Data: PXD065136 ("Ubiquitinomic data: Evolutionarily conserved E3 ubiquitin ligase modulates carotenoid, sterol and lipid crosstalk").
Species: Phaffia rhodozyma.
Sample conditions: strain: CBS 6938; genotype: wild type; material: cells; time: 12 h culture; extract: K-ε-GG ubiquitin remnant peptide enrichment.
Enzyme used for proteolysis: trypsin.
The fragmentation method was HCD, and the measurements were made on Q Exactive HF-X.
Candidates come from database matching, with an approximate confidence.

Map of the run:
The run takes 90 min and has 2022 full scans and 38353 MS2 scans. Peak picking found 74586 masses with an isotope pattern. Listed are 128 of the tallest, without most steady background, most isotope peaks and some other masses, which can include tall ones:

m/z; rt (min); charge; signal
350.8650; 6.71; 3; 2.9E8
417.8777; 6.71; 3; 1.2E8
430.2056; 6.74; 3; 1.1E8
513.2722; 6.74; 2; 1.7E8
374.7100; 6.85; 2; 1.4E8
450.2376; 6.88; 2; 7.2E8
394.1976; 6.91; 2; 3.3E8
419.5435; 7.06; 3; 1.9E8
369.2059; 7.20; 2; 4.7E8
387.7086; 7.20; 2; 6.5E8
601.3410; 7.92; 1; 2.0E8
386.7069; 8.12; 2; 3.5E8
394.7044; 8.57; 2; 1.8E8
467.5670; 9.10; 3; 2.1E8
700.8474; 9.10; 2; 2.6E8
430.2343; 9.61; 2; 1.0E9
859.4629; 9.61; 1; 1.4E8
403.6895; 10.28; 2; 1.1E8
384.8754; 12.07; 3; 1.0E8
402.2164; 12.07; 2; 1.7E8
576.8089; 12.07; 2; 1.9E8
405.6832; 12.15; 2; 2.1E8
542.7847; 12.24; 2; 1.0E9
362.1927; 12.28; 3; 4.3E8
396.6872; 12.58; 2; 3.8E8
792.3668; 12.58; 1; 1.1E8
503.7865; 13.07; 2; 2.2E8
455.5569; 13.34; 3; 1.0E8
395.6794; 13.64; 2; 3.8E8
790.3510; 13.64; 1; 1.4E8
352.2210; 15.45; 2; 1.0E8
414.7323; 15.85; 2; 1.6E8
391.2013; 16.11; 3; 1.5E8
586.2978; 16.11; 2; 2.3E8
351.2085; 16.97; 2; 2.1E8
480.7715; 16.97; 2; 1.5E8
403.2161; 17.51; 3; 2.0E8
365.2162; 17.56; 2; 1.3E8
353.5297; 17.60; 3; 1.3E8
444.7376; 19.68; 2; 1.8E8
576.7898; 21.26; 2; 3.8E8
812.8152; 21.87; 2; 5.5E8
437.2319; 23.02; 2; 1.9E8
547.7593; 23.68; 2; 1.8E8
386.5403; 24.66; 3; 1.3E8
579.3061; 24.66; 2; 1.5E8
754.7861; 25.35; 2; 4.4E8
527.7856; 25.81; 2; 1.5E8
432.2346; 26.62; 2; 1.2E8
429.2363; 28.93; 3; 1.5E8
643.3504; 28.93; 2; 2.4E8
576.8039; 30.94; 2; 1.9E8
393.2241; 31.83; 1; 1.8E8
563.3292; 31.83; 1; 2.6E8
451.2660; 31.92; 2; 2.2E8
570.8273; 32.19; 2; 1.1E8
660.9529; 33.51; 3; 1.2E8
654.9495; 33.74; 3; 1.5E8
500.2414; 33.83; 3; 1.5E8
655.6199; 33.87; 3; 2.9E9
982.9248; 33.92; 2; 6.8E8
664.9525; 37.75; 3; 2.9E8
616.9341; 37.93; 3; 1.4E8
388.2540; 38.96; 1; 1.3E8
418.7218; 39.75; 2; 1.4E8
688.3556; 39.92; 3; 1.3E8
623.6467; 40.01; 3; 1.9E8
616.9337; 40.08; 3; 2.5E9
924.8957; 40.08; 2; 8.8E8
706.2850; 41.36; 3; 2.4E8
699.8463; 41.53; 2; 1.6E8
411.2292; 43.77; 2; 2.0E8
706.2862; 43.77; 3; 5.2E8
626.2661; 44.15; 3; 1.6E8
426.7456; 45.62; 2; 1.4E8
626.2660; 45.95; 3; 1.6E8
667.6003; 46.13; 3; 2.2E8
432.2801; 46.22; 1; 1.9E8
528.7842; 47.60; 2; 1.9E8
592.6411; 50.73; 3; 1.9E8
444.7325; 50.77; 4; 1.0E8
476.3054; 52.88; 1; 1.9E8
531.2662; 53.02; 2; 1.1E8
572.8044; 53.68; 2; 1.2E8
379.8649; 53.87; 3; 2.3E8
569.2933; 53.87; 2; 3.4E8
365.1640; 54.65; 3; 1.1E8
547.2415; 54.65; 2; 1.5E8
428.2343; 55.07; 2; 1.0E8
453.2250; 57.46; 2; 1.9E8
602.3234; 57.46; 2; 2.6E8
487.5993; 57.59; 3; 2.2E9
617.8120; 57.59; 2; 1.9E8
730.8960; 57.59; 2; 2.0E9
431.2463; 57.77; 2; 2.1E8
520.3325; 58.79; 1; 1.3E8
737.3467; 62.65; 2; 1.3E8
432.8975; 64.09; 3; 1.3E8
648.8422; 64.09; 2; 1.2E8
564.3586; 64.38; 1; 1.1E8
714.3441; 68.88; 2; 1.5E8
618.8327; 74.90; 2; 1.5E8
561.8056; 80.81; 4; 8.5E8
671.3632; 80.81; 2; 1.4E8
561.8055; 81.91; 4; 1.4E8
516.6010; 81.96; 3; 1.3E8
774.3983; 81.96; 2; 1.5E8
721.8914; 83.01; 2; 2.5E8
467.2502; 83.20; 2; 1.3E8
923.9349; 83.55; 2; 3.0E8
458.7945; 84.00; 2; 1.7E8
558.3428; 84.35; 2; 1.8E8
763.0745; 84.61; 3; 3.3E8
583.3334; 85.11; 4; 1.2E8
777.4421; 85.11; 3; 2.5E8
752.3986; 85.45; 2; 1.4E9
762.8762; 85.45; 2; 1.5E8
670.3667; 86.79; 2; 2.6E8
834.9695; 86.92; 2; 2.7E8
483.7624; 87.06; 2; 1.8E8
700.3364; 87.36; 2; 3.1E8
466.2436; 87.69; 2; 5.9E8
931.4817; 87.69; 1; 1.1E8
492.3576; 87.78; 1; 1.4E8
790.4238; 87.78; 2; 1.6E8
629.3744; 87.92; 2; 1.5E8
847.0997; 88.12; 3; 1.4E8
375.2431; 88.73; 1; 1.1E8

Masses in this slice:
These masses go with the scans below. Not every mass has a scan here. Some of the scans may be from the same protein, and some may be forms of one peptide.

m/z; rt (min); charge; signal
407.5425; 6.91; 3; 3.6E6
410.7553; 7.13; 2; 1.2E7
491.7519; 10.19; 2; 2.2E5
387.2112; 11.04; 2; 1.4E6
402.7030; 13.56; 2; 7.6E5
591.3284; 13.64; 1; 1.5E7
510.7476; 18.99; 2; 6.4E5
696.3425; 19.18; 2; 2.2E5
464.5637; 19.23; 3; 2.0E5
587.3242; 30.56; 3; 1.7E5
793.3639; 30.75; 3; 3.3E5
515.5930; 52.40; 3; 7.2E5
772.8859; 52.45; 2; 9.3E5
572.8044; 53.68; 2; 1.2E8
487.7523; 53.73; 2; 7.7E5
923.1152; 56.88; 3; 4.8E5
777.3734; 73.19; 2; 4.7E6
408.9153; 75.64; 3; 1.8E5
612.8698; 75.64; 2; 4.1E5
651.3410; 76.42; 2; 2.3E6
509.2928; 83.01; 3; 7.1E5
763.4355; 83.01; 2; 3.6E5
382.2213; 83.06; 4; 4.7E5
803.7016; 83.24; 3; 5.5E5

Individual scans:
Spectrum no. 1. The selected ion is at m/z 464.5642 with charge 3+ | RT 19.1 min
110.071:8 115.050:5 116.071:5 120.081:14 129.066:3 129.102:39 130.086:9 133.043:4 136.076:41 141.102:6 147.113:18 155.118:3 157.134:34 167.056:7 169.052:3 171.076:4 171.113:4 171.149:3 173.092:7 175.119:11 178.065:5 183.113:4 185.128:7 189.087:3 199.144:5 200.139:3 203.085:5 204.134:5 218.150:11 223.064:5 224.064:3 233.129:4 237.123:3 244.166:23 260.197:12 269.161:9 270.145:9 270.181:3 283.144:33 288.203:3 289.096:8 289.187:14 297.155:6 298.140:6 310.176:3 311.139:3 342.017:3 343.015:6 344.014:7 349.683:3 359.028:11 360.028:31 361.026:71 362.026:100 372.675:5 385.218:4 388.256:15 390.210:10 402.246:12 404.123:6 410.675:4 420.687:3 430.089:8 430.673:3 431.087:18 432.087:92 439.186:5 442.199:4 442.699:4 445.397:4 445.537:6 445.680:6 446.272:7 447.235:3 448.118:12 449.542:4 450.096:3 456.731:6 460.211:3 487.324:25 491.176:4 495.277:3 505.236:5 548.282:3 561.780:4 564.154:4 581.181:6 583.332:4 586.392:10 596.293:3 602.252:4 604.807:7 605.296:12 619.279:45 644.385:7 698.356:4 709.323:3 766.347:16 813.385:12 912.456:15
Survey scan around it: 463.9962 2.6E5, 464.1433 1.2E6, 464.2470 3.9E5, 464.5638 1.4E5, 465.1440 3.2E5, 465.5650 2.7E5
Possible peptides:
1. C[+57.0215]QDC[+57.0215]K[+114.0429]VVVAAK [90%]
Source protein: Adaptor protein Enigma and related PDZ-LIM proteins (A0A0F7SVD6, Phaffia rhodozyma)
Interpreted peaks: 147.113 y1; 218.150 y2; 289.187 y3; 388.256 y4; 487.324 y5; 244.166 y5 2+; 586.392 y6; 289.096 b2; 404.123 b3; 564.154 b4; 129.102 y1-H2O; 130.086 y1-NH3; 200.139 y2-H2O; 133.043 a1

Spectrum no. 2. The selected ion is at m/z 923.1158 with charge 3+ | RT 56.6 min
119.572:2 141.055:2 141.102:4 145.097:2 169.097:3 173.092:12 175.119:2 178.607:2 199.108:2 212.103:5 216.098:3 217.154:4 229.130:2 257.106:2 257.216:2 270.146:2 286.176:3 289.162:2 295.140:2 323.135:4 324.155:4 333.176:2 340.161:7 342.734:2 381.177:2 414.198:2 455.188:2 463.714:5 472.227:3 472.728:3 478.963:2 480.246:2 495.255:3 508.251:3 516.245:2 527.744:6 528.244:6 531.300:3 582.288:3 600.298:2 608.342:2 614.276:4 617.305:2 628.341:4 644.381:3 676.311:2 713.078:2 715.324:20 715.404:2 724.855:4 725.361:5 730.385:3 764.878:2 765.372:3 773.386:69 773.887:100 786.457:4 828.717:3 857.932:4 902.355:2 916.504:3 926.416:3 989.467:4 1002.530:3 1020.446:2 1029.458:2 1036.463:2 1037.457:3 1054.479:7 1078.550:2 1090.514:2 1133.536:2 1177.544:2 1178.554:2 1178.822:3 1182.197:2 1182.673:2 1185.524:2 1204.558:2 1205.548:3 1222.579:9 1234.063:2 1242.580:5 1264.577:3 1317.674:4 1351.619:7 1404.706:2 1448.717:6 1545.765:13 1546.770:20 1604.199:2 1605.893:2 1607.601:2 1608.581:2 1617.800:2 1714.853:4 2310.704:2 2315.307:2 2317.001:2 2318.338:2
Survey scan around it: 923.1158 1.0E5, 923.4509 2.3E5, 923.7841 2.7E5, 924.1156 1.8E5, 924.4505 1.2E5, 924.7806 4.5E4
Possible peptides:
1. TPAGSSVDPNQPAPPEGYSEAALK[+114.0429]NR [99%]
Source protein: Uncharacterized conserved protein, contains ZZ-type Zn-finger (A0A0F7SEK4, Phaffia rhodozyma)
Interpreted peaks: 175.119 y1; 289.162 y2; 531.300 y3; 644.381 y4; 786.457 y6; 1002.530 y8; 1448.717 y12; 724.855 y12 2+; 1545.765 y13; 773.386 y13 2+; 199.108 b2; 270.146 b3; 414.198 b5; 600.298 b7; 715.324 b8; 926.416 b10; 1054.479 b11; 1222.579 b13; 764.878 y13-NH3 2+; 582.288 b7-H2O; 1036.463 b11-H2O; 1037.457 b11-NH3; 1204.558 b13-H2O; 1205.548 b13-NH3; 216.098 int. AGS; 324.155 int. PPE; 340.161 int. PNQ; 381.177 int. PPEG; 455.188 int. DPNQ; 508.251 int. PNQPA; 725.361 y12 2+ isotope; 773.887 y13 2+ isotope; 1546.770 y13 isotope

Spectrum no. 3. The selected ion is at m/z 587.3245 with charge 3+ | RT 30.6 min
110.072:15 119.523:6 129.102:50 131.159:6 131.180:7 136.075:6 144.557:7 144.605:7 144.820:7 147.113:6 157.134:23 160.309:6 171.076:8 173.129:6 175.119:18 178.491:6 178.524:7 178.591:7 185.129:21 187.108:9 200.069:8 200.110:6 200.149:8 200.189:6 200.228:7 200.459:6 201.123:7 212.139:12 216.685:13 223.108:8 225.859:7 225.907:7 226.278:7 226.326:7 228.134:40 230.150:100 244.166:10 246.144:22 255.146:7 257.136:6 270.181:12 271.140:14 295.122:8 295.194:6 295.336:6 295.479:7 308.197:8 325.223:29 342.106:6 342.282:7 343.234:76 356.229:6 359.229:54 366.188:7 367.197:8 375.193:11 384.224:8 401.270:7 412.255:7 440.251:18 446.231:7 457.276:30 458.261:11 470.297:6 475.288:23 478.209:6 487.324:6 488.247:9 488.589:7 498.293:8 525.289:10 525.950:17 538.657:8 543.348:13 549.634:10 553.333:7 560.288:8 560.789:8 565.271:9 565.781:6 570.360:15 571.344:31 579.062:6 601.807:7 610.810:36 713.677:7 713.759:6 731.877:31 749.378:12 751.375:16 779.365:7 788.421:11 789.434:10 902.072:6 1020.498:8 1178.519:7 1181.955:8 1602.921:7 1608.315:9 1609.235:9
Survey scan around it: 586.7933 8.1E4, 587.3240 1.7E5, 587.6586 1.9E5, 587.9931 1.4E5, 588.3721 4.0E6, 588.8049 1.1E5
Possible peptides:
1. LAIK[+114.0429]TVEAAHSAAHAR [99%]
Source protein: Nuclear pore complex, Nup160 component (A0A0F7SPK8, Phaffia rhodozyma)
Interpreted peaks: 175.119 y1; 525.289 y5; 749.378 y7; 375.193 y7 2+; 446.231 y9 2+; 1020.498 y10; 560.288 y11 2+; 610.810 y12 2+; 731.877 y13 2+; 788.421 y14 2+; 525.950 y14 3+; 185.129 b2; 366.188 y3-NH3; 601.807 y12-H2O 2+; 157.134 a2; 110.072 imm(H); 560.789 y11 2+ isotope

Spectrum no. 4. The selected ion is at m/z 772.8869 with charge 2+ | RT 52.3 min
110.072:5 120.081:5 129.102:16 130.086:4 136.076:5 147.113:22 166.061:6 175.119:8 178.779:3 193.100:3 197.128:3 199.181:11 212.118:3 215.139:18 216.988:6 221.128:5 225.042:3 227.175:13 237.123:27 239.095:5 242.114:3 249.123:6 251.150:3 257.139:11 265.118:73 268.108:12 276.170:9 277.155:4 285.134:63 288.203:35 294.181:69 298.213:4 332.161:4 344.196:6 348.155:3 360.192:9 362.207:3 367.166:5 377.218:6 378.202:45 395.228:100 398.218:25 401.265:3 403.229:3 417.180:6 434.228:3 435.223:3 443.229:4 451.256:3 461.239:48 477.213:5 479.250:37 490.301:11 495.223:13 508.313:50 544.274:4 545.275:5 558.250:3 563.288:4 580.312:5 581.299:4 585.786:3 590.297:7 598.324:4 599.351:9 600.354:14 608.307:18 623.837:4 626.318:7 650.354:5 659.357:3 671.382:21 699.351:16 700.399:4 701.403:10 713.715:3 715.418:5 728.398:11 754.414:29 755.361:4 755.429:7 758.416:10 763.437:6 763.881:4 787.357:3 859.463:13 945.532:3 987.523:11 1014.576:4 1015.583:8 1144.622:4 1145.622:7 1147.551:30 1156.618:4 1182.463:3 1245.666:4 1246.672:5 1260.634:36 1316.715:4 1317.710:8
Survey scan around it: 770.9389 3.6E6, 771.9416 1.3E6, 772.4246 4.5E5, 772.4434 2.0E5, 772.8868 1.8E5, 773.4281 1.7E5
Possible peptides:
1. FHLC[+57.0215]QTSPASAGLR [99%]
Source protein: NADH:ubiquinone oxidoreductase NDUFA2/B8 subunit (A0A0F7SXE0, Phaffia rhodozyma)
Interpreted peaks: 175.119 y1; 288.203 y2; 671.382 y7; 758.416 y8; 859.463 y9; 987.523 y10; 1147.551 y11; 1260.634 y12; 699.351 y13 2+; 285.134 b2; 398.218 b3; 558.250 b4; 787.357 b6; 257.139 a2; 763.881 precursor-H2O 2+; 110.072 imm(H); 120.081 imm(F)

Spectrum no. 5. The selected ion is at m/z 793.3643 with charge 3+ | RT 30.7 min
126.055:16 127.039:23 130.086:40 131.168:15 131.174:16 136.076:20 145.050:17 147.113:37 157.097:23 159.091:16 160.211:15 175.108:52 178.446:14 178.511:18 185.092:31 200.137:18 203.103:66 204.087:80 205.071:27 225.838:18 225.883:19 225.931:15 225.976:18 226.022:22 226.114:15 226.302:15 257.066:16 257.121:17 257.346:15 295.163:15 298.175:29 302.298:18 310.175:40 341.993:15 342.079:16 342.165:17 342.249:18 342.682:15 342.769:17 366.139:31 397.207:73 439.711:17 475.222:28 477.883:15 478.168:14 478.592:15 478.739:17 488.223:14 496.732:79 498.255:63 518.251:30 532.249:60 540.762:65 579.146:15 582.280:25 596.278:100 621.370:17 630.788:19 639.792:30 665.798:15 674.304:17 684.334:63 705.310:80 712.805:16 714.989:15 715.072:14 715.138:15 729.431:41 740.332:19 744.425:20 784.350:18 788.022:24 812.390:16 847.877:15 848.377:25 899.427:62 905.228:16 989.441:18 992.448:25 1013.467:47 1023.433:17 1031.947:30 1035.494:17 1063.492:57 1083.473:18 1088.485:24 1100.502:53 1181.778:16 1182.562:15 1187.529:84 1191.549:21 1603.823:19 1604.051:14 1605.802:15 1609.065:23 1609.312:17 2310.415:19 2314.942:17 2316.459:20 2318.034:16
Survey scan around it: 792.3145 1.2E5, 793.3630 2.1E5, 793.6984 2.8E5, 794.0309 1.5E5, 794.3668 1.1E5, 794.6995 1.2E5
Possible peptides:
1. TTISHSHGGGGAQSSNSQWTSYK [99%]
Source protein: Adaptor protein Enigma and related PDZ-LIM proteins (A0A0F7SVD6, Phaffia rhodozyma)
Interpreted peaks: 147.113 y1; 310.175 y2; 397.207 y3; 498.255 y4; 684.334 y5; 812.390 y6; 899.427 y7; 1013.467 y8; 1100.502 y9; 1187.529 y10; 1031.947 y20 2+; 1088.485 y21 2+; 203.103 b2; 439.711 b9 2+; 992.448 b11; 496.732 b11 2+; 1063.492 b12; 532.249 b12 2+; 1191.549 b13; 596.278 b13 2+; 639.792 b14 2+; 740.332 b16 2+; 847.877 b18 2+; 130.086 y1-NH3; 1083.473 y9-NH3; 1023.433 y20-NH3 2+; 185.092 b2-H2O; 298.175 b3-H2O; 630.788 b14-H2O 2+; 674.304 b15-H2O 2+; 175.108 a2; 1035.494 a12; 136.076 imm(Y); 159.091 imm(W); 848.377 b18 2+ isotope

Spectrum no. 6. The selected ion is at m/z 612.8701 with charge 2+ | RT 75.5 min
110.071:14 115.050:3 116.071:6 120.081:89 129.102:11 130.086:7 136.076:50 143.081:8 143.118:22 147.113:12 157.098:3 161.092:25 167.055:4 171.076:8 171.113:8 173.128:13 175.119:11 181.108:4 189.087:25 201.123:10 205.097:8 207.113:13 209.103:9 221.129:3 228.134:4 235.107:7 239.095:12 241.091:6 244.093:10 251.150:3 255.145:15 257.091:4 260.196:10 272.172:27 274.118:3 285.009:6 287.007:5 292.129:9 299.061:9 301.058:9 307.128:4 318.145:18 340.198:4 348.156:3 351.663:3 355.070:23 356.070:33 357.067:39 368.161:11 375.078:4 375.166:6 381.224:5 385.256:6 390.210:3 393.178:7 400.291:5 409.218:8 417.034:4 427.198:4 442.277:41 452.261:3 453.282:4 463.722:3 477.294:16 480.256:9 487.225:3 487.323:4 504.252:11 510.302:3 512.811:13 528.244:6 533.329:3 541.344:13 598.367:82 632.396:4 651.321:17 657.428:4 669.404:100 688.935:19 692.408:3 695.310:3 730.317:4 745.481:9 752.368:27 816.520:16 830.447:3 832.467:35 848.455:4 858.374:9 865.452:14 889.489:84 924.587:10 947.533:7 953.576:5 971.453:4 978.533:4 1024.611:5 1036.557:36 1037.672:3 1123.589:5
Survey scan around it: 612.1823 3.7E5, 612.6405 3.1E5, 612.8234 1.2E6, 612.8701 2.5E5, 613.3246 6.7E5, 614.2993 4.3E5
Possible peptides:
1. SIAHAIVSSVLK [90%]
Source protein: Vacuolar protein sorting-associated protein 35 (A0A0F7SV75, Phaffia rhodozyma)
Interpreted peaks: 147.113 y1; 260.196 y2; 533.329 y5; 632.396 y6; 745.481 y7; 816.520 y8; 953.576 y9; 477.294 y9 2+; 1024.611 y10; 512.811 y10 2+; 201.123 b2; 409.218 b4; 480.256 b5; 692.408 b7; 129.102 y1-H2O; 130.086 y1-NH3; 848.455 b9-H2O; 947.533 b10-H2O; 173.128 a2; 381.224 a4; 452.261 a5; 110.071 imm(H)

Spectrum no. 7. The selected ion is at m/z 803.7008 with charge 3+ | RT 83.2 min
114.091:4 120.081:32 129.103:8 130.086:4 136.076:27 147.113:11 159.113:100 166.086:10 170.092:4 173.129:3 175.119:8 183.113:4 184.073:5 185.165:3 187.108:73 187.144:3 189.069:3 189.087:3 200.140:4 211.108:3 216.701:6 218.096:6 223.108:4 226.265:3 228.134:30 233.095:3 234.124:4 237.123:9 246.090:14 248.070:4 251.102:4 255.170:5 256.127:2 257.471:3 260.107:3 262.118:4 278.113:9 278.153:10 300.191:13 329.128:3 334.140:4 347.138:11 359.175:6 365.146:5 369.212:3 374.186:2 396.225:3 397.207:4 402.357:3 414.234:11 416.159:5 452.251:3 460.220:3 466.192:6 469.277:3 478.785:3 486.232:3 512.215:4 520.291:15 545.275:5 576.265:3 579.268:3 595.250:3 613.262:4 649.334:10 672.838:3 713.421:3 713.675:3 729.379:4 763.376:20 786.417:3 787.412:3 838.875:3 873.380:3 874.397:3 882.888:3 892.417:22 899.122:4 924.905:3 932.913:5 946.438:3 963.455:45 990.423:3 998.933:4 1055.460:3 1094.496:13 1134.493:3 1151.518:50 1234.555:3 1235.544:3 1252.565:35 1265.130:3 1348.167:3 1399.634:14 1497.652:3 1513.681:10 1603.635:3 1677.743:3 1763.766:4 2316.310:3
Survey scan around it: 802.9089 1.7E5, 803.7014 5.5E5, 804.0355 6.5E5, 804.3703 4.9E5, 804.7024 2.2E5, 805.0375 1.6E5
Possible peptides:
1. SVINMTSYNFTGMAENEK[+114.0429]MK [99%]
Source protein: serine C-palmitoyltransferase (A0A0F7SQL4, Phaffia rhodozyma)
Interpreted peaks: 147.113 y1; 278.153 y2; 520.291 y3; 649.334 y4; 763.376 y5; 892.417 y6; 963.455 y7; 1094.496 y8; 1151.518 y9; 576.265 y9 2+; 1252.565 y10; 1399.634 y11; 1513.681 y12; 838.875 y13 2+; 1763.766 y14; 932.913 y15 2+; 1055.460 y17 2+; 187.108 b2; 300.191 b3; 414.234 b4; 545.275 b5; 129.103 y1-H2O; 130.086 y1-NH3; 1134.493 y9-NH3; 1234.555 y10-H2O; 1235.544 y10-NH3; 873.380 y14-H2O 2+; 396.225 b4-H2O; 397.207 b4-NH3; 159.113 a2; 189.069 int. GM; 189.087 int. TS; 200.140 int. IN-CO; 218.096 int. NM-CO; 223.108 int. SY-CO; 228.134 int. IN; 233.095 int. MT; 234.124 int. NF-CO; 246.090 int. NM; 251.102 int. SY; 260.107 int. GMA; 262.118 int. NF; 278.113 int. YN; 329.128 int. NMT-H2O; 347.138 int. NMT; 359.175 int. INM; 365.146 int. SYN; 374.186 int. K[+114.0429]M; 460.220 int. INMT; 466.192 int. TSYN; 486.232 int. NEK[+114.0429]; 512.215 int. SYNF; 120.081 imm(F); 136.076 imm(Y)

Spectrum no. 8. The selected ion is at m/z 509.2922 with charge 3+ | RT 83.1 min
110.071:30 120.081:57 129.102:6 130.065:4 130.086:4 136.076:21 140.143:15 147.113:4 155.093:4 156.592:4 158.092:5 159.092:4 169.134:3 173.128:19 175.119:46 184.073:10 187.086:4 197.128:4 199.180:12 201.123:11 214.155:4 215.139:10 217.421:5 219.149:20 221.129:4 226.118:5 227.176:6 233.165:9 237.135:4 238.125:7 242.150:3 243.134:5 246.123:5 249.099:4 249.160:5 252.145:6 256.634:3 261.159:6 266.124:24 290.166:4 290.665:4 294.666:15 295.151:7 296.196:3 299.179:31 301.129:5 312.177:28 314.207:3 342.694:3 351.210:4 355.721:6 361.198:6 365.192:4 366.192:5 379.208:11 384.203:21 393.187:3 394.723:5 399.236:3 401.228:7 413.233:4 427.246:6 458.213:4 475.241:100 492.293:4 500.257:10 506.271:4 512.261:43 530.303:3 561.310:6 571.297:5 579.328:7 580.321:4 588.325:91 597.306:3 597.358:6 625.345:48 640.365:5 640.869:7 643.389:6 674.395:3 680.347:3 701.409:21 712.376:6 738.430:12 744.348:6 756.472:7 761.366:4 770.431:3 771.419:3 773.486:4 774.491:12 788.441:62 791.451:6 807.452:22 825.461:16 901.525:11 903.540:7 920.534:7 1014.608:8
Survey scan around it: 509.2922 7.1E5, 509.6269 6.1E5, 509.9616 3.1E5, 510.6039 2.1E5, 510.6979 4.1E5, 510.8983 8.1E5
Possible peptides:
1. FVHQIISILYHR [99%]
Source protein: Vacuolar protein sorting-associated protein 35 (A0A0F7SV75, Phaffia rhodozyma)
Interpreted peaks: 175.119 y1; 312.177 y2; 156.592 y2 2+; 475.241 y3; 238.125 y3 2+; 588.325 y4; 294.666 y4 2+; 701.409 y5; 351.210 y5 2+; 788.441 y6; 394.723 y6 2+; 901.525 y7; 1014.608 y8; 640.365 y10 2+; 427.246 y10 3+; 384.203 b3; 512.261 b4; 256.634 b4 2+; 625.345 b5; 738.430 b6; 825.461 b7; 413.233 b7 2+; 158.092 y1-NH3; 295.151 y2-NH3; 458.213 y3-NH3; 571.297 y4-NH3; 342.694 y5-NH3 2+; 770.431 y6-H2O; 771.419 y6-NH3; 366.192 b3-H2O; 807.452 b7-H2O; 920.534 b8-H2O; 219.149 a2; 173.128 int. IS-CO; 199.180 int. II-CO; 201.123 int. IS; 214.155 int. QI-CO; 227.176 int. II; 237.135 int. VH; 242.150 int. QI; 266.124 int. HQ; 296.196 int. IIS-H2O; 301.129 int. YH; 314.207 int. IIS; 365.192 int. VHQ; 379.208 int. HQI; 492.293 int. HQII; 110.071 imm(H); 120.081 imm(F); 136.076 imm(Y); 640.869 y10 2+ isotope

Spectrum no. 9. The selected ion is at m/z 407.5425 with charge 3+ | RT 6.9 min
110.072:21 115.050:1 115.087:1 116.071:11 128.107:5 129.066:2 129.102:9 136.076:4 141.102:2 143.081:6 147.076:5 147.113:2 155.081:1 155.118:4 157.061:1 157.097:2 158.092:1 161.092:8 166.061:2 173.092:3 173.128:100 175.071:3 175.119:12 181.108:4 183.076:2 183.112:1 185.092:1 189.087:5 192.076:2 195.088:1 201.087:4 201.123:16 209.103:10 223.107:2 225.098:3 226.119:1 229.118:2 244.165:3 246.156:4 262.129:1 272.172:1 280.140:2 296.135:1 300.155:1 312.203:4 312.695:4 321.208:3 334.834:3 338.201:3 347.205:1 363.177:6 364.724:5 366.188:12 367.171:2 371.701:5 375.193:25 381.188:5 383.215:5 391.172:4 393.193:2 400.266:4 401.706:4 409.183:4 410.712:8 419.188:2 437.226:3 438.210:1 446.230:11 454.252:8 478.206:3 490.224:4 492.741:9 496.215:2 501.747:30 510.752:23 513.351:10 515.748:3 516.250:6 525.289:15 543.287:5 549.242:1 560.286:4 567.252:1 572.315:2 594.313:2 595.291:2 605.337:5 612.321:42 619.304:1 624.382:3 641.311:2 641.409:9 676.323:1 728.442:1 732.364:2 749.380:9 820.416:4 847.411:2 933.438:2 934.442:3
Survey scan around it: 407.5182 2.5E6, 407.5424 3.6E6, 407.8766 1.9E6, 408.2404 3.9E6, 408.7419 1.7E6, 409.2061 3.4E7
Compared with scan 3, this peptide measures about 539.35 Da lighter. The peaks in common include scan 3's y1, y5, y7, y7 2+, y9 2+ and y11 2+.
Possible peptides:
1. TVEAAHSAAHAR [99%]
Source protein: Nuclear pore complex, Nup160 component (A0A0F7SPK8, Phaffia rhodozyma)
Interpreted peaks: 175.119 y1; 246.156 y2; 383.215 y3; 454.252 y4; 525.289 y5; 612.321 y6; 749.380 y7; 375.193 y7 2+; 820.416 y8; 410.712 y8 2+; 446.230 y9 2+; 510.752 y10 2+; 560.286 y11 2+; 201.123 b2; 158.092 y1-NH3; 366.188 y3-NH3; 437.226 y4-NH3; 594.313 y6-H2O; 595.291 y6-NH3; 401.706 y8-H2O 2+; 501.747 y10-H2O 2+; 183.112 b2-H2O; 173.128 a2; 115.087 int. AA-CO; 143.081 int. AA; 173.092 int. EA-CO; 181.108 int. AH-CO; 183.076 int. EA-H2O; 201.087 int. EA; 209.103 int. AH; 225.098 int. HS; 229.118 int. VE; 280.140 int. AAH; 296.135 int. AHS; 300.155 int. VEA; 367.171 int. AAHS; 409.183 int. EAAH; 110.072 imm(H)

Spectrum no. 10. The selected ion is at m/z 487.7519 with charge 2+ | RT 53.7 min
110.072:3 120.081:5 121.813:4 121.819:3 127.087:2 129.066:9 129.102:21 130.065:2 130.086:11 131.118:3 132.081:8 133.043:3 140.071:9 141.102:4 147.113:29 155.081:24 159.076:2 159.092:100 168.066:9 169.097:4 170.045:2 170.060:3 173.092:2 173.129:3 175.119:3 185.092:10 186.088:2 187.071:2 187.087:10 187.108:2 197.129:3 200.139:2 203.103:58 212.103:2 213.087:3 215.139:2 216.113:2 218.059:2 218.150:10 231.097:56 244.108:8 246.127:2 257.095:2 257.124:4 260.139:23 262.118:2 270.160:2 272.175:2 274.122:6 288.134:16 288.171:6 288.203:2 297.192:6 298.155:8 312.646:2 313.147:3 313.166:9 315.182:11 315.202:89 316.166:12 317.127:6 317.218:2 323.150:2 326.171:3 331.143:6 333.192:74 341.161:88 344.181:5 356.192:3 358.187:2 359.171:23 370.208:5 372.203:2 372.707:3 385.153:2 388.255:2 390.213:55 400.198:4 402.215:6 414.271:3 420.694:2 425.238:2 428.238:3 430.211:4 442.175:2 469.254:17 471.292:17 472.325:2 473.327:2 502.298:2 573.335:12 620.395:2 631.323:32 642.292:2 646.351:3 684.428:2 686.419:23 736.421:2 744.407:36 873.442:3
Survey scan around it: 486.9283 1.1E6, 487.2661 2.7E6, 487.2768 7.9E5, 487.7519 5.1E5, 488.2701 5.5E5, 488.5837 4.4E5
Possible peptides:
1. TELC[+57.0215]GVPAK [99%]
Source protein: serine C-palmitoyltransferase (A0A0F7SQL4, Phaffia rhodozyma)
Interpreted peaks: 147.113 y1; 218.150 y2; 315.202 y3; 414.271 y4; 471.292 y5; 631.323 y6; 316.166 y6 2+; 744.407 y7; 372.707 y7 2+; 873.442 y8; 231.097 b2; 344.181 b3; 129.102 y1-H2O; 130.086 y1-NH3; 200.139 y2-H2O; 297.192 y3-H2O; 213.087 b2-H2O; 326.171 b3-H2O; 642.292 b6-H2O; 203.103 a2; 317.127 int. C[+57.0215]GV; 331.143 int. LC[+57.0215]G; 430.211 int. LC[+57.0215]GV; 133.043 imm(C(cam))

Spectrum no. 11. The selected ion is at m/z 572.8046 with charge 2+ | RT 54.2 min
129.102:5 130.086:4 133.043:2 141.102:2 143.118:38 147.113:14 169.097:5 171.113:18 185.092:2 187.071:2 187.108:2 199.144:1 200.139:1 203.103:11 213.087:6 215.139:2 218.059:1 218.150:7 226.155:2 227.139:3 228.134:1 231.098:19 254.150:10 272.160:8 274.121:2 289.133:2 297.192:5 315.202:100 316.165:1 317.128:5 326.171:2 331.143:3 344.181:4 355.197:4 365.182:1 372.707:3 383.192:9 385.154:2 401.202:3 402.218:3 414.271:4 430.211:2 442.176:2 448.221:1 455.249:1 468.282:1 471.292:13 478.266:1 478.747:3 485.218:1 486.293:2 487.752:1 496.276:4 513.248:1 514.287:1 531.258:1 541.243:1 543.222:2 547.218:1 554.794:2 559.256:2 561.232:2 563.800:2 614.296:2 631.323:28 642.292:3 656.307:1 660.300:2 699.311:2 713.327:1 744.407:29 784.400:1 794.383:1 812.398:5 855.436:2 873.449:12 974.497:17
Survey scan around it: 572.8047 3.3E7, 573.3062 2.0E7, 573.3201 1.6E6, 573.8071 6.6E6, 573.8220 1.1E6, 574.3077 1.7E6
Relative to scan 10, this peptide measures about 170.11 Da heavier. Shared peaks include scan 10's y3, y4, y5, y6, y6 2+, y7, y7 2+ and y8. Shifted by that mass: that scan's b2 to 401.202 (b4 here), b3 to 514.287 (b5 here).
Possible peptides:
1. GLTELC[+57.0215]GVPAK [99%]
Source protein: serine C-palmitoyltransferase (A0A0F7SQL4, Phaffia rhodozyma)
Interpreted peaks: 147.113 y1; 218.150 y2; 315.202 y3; 414.271 y4; 471.292 y5; 631.323 y6; 316.165 y6 2+; 744.407 y7; 372.707 y7 2+; 873.449 y8; 974.497 y9; 487.752 y9 2+; 171.113 b2; 272.160 b3; 401.202 b4; 514.287 b5; 129.102 y1-H2O; 130.086 y1-NH3; 200.139 y2-H2O; 297.192 y3-H2O; 614.296 y6-NH3; 855.436 y8-H2O; 478.747 y9-H2O 2+; 254.150 b3-H2O; 383.192 b4-H2O; 496.276 b5-H2O; 656.307 b6-H2O; 713.327 b7-H2O; 812.398 b8-H2O; 143.118 a2; 486.293 a5; 563.800 precursor-H2O 2+; 141.102 int. PA-CO; 169.097 int. PA; 203.103 int. TE-CO; 213.087 int. TE-H2O; 215.139 int. LT; 218.059 int. C[+57.0215]G; 231.098 int. TE; 274.121 int. LC[+57.0215]; 317.128 int. C[+57.0215]GV; 326.171 int. LTE-H2O; 331.143 int. LC[+57.0215]G; 344.181 int. LTE; 430.211 int. LC[+57.0215]GV; 133.043 imm(C(cam))

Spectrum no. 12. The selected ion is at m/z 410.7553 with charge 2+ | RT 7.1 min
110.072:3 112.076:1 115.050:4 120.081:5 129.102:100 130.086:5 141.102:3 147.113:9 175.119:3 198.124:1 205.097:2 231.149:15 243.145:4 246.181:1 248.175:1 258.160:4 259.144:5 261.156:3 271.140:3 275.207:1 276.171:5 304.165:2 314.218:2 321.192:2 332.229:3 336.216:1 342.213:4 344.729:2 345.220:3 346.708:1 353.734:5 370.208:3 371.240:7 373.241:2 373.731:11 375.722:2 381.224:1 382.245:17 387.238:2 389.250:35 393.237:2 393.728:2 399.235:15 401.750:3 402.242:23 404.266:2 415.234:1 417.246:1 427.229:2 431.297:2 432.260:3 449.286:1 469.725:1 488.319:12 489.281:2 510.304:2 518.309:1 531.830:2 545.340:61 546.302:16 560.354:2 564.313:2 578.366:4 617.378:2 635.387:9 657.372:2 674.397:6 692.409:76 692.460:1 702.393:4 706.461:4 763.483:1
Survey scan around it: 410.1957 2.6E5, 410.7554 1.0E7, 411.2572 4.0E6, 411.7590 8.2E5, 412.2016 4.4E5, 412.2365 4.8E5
Possible peptides:
1. [+43.0058]-LFKGGKK [90%]
Source protein: Adaptor protein Enigma and related PDZ-LIM proteins (A0A0F7SVD6, Phaffia rhodozyma)
Interpreted peaks: 147.113 y1; 275.207 y2; 332.229 y3; 389.250 y4; 304.165 b2; 432.260 b3; 489.281 b4; 546.302 b5; 674.397 b6; 130.086 y1-NH3; 314.218 y3-H2O; 371.240 y4-H2O; 415.234 b3-NH3; 657.372 b6-NH3; 129.102 a1; 276.171 a2; 404.266 a3; 518.309 a5; 401.750 precursor-H2O 2+; 402.242 precursor-NH3 2+; 115.050 int. GG; 243.145 int. KGG; 120.081 imm(F)

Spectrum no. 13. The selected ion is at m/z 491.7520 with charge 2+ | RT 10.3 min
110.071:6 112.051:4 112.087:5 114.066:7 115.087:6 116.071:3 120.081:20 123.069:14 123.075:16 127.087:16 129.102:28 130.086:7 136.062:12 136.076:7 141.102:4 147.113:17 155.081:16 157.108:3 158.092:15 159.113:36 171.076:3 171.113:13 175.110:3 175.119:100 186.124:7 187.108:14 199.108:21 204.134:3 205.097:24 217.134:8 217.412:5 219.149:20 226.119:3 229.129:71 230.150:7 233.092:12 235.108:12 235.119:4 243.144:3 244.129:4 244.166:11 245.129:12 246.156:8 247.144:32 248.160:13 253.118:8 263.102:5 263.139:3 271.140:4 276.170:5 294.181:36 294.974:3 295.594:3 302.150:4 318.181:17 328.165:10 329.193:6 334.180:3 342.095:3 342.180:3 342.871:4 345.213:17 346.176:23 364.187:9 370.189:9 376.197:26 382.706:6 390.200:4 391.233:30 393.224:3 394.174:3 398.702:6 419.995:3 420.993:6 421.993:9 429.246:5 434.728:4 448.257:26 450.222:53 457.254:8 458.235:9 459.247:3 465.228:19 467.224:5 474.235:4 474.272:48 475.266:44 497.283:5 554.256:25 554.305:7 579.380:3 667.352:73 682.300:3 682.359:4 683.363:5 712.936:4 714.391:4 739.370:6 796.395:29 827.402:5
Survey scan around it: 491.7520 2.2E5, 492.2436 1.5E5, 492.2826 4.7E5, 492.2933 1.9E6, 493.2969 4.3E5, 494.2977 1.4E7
Possible peptides:
1. SVK[+114.0429]SYER [35%]
Source protein: Uncharacterized conserved protein, contains ZZ-type Zn-finger (A0A0F7SEK4, Phaffia rhodozyma), if the peptide is right
Interpreted peaks: 175.119 y1; 467.224 y3; 554.256 y4; 796.395 y5; 398.702 y5 2+; 187.108 b2; 429.246 b3; 157.108 y1-H2O; 158.092 y1-NH3; 159.113 a2; 112.087 imm(R-NH3); 136.076 imm(Y)

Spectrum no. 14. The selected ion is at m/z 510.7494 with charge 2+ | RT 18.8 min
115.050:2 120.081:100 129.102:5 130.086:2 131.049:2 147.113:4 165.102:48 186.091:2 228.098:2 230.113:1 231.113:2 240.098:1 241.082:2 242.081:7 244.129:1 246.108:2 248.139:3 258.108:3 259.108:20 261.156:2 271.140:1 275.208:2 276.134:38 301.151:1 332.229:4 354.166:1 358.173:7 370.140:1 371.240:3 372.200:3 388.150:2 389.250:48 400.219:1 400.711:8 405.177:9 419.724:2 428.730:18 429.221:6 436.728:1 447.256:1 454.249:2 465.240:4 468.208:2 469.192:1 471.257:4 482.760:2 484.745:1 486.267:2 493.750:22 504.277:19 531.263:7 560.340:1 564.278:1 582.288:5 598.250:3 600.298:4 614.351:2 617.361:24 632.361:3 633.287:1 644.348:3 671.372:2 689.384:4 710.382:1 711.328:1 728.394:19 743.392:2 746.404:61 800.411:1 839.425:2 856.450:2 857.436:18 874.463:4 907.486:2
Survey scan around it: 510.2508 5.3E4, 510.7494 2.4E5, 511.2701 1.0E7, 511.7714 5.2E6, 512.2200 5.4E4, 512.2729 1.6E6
Possible peptides:
1. TGSMIGANGGR [60%]
Source protein: Vacuolar protein sorting-associated protein 35 (A0A0F7SV75, Phaffia rhodozyma), if the peptide is right
Interpreted peaks: 531.263 y6; 644.348 y7; 246.108 b3; 228.098 b3-H2O

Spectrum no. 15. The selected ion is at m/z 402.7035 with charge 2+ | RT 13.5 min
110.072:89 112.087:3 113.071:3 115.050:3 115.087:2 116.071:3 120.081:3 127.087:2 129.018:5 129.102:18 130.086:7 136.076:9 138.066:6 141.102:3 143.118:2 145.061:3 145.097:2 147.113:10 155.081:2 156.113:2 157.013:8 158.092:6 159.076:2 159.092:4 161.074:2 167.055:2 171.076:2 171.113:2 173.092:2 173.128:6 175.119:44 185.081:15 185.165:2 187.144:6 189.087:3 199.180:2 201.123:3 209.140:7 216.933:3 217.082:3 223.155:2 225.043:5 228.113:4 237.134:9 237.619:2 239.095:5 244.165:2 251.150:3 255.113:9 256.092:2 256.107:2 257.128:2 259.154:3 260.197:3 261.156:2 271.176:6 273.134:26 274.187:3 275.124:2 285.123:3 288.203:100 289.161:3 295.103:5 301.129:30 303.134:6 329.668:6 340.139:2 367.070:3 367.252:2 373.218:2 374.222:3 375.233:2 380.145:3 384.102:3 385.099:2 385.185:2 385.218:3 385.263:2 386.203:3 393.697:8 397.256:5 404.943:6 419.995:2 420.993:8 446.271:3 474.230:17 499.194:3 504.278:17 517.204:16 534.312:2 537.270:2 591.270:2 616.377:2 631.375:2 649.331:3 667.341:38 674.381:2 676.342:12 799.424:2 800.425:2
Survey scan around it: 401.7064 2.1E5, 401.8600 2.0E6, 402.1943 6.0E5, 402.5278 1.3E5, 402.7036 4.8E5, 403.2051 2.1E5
Possible peptides:
1. WGDASIR [35%]
Source protein: Glycolipid 2-alpha-mannosyltransferase (Alpha-1,2-mannosyltransferase) (A0A0F7SES6, Phaffia rhodozyma), if the peptide is right
Interpreted peaks: 175.119 y1; 288.203 y2; 375.233 y3; 446.271 y4; 517.204 b5; 158.092 y1-NH3; 271.176 y2-NH3; 499.194 b5-H2O; 393.697 precursor-H2O 2+; 112.087 imm(R-NH3); 159.092 imm(W)

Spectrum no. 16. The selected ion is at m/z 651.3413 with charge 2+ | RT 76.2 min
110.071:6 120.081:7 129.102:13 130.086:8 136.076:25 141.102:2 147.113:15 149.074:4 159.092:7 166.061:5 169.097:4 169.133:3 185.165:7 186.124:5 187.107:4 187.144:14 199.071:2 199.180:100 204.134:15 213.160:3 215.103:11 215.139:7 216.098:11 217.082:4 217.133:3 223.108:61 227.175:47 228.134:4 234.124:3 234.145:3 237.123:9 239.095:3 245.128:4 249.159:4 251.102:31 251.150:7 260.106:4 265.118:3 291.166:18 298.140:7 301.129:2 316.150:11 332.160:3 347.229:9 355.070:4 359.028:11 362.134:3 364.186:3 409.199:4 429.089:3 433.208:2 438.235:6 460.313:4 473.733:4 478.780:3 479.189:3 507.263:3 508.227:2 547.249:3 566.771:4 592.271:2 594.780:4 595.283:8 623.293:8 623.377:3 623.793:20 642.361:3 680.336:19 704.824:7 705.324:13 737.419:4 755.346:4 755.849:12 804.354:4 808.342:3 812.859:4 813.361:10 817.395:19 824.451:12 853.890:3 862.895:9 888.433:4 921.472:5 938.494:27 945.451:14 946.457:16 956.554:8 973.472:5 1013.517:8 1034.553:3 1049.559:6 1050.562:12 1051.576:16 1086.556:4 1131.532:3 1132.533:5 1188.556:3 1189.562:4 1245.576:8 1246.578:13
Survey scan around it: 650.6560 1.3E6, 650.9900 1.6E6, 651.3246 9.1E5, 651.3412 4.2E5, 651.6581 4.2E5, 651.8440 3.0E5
Possible peptides:
1. SYINSNYLSLK [99%]
Source protein: NADH:ubiquinone oxidoreductase NDUFA2/B8 subunit (A0A0F7SXE0, Phaffia rhodozyma)
Interpreted peaks: 147.113 y1; 347.229 y3; 460.313 y4; 623.377 y5; 737.419 y6; 824.451 y7; 938.494 y8; 1051.576 y9; 251.102 b2; 364.186 b3; 129.102 y1-H2O; 130.086 y1-NH3; 921.472 y8-NH3; 1034.553 y9-NH3; 547.249 b5-H2O; 223.108 a2; 479.189 int. NSNY; 136.076 imm(Y)
Likely co-fragmented peptide: IIVDTYGGWGAHGGGAFSGK [z=3] - 204.134 y2; 227.175 b2; 291.166 y3; 438.235 y4; 680.336 y8; 817.395 y9; 888.433 y10; 945.451 y11; 1131.532 y12; 1188.556 y13; 1245.576 y14

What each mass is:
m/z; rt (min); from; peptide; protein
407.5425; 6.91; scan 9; TVEAAHSAAHAR; Nuclear pore complex, Nup160 component (A0A0F7SPK8)
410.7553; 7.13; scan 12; [+43.0058]-LFKGGKK; Adaptor protein Enigma and related PDZ-LIM proteins (A0A0F7SVD6)
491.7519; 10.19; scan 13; SVK[+114.0429]SYER (only a guess); Uncharacterized conserved protein, contains ZZ-type Zn-finger (A0A0F7SEK4), if the peptide is right
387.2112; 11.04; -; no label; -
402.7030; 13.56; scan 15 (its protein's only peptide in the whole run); WGDASIR (only a guess); Glycolipid 2-alpha-mannosyltransferase (Alpha-1,2-mannosyltransferase) (A0A0F7SES6), if the peptide is right (rests on one peptide)
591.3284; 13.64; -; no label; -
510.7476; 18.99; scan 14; TGSMIGANGGR (uncertain); Vacuolar protein sorting-associated protein 35 (A0A0F7SV75), if the peptide is right
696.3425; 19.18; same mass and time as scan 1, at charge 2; C[+57.0215]QDC[+57.0215]K[+114.0429]VVVAAK; Adaptor protein Enigma and related PDZ-LIM proteins (A0A0F7SVD6)
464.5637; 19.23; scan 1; C[+57.0215]QDC[+57.0215]K[+114.0429]VVVAAK; Adaptor protein Enigma and related PDZ-LIM proteins (A0A0F7SVD6)
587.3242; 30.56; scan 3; LAIK[+114.0429]TVEAAHSAAHAR; Nuclear pore complex, Nup160 component (A0A0F7SPK8)
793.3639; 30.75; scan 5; TTISHSHGGGGAQSSNSQWTSYK; Adaptor protein Enigma and related PDZ-LIM proteins (A0A0F7SVD6)
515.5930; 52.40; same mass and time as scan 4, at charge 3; FHLC[+57.0215]QTSPASAGLR; NADH:ubiquinone oxidoreductase NDUFA2/B8 subunit (A0A0F7SXE0)
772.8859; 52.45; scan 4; FHLC[+57.0215]QTSPASAGLR; NADH:ubiquinone oxidoreductase NDUFA2/B8 subunit (A0A0F7SXE0)
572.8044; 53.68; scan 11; GLTELC[+57.0215]GVPAK; serine C-palmitoyltransferase (A0A0F7SQL4)
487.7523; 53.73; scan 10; TELC[+57.0215]GVPAK; serine C-palmitoyltransferase (A0A0F7SQL4)
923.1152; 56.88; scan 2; TPAGSSVDPNQPAPPEGYSEAALK[+114.0429]NR; Uncharacterized conserved protein, contains ZZ-type Zn-finger (A0A0F7SEK4)
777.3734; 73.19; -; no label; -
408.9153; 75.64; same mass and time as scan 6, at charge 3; SIAHAIVSSVLK; Vacuolar protein sorting-associated protein 35 (A0A0F7SV75)
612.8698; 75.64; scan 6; SIAHAIVSSVLK; Vacuolar protein sorting-associated protein 35 (A0A0F7SV75)
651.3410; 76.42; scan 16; SYINSNYLSLK; NADH:ubiquinone oxidoreductase NDUFA2/B8 subunit (A0A0F7SXE0)
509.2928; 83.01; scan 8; FVHQIISILYHR; Vacuolar protein sorting-associated protein 35 (A0A0F7SV75)
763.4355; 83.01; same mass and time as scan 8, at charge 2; FVHQIISILYHR; Vacuolar protein sorting-associated protein 35 (A0A0F7SV75)
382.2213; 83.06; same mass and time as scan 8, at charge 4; FVHQIISILYHR; Vacuolar protein sorting-associated protein 35 (A0A0F7SV75)
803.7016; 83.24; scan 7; SVINMTSYNFTGMAENEK[+114.0429]MK; serine C-palmitoyltransferase (A0A0F7SQL4)

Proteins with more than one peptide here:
- Scans 1, 5 and 12: 3 peptides of Adaptor protein Enigma and related PDZ-LIM proteins (A0A0F7SVD6, Phaffia rhodozyma). These scans cover residues 503-525, 594-604 and 1411-1417 of its 1825 residues.
- Scans 3 and 9: 2 peptides of Nuclear pore complex, Nup160 component (A0A0F7SPK8, Phaffia rhodozyma). These scans cover residues 1357-1372 of its 1539 residues.
- Scans 4 and 16: 2 peptides of NADH:ubiquinone oxidoreductase NDUFA2/B8 subunit (A0A0F7SXE0, Phaffia rhodozyma). These scans cover residues 17-41 of its 98 residues.
- Scans 6 and 8: 2 peptides of Vacuolar protein sorting-associated protein 35 (A0A0F7SV75, Phaffia rhodozyma). These scans cover residues 528-539 and 691-702 of its 967 residues. Scan 14 may belong here too.
- Scans 7, 10 and 11: 3 peptides of serine C-palmitoyltransferase (A0A0F7SQL4, Phaffia rhodozyma). These scans cover residues 143-162 and 330-340 of its 523 residues.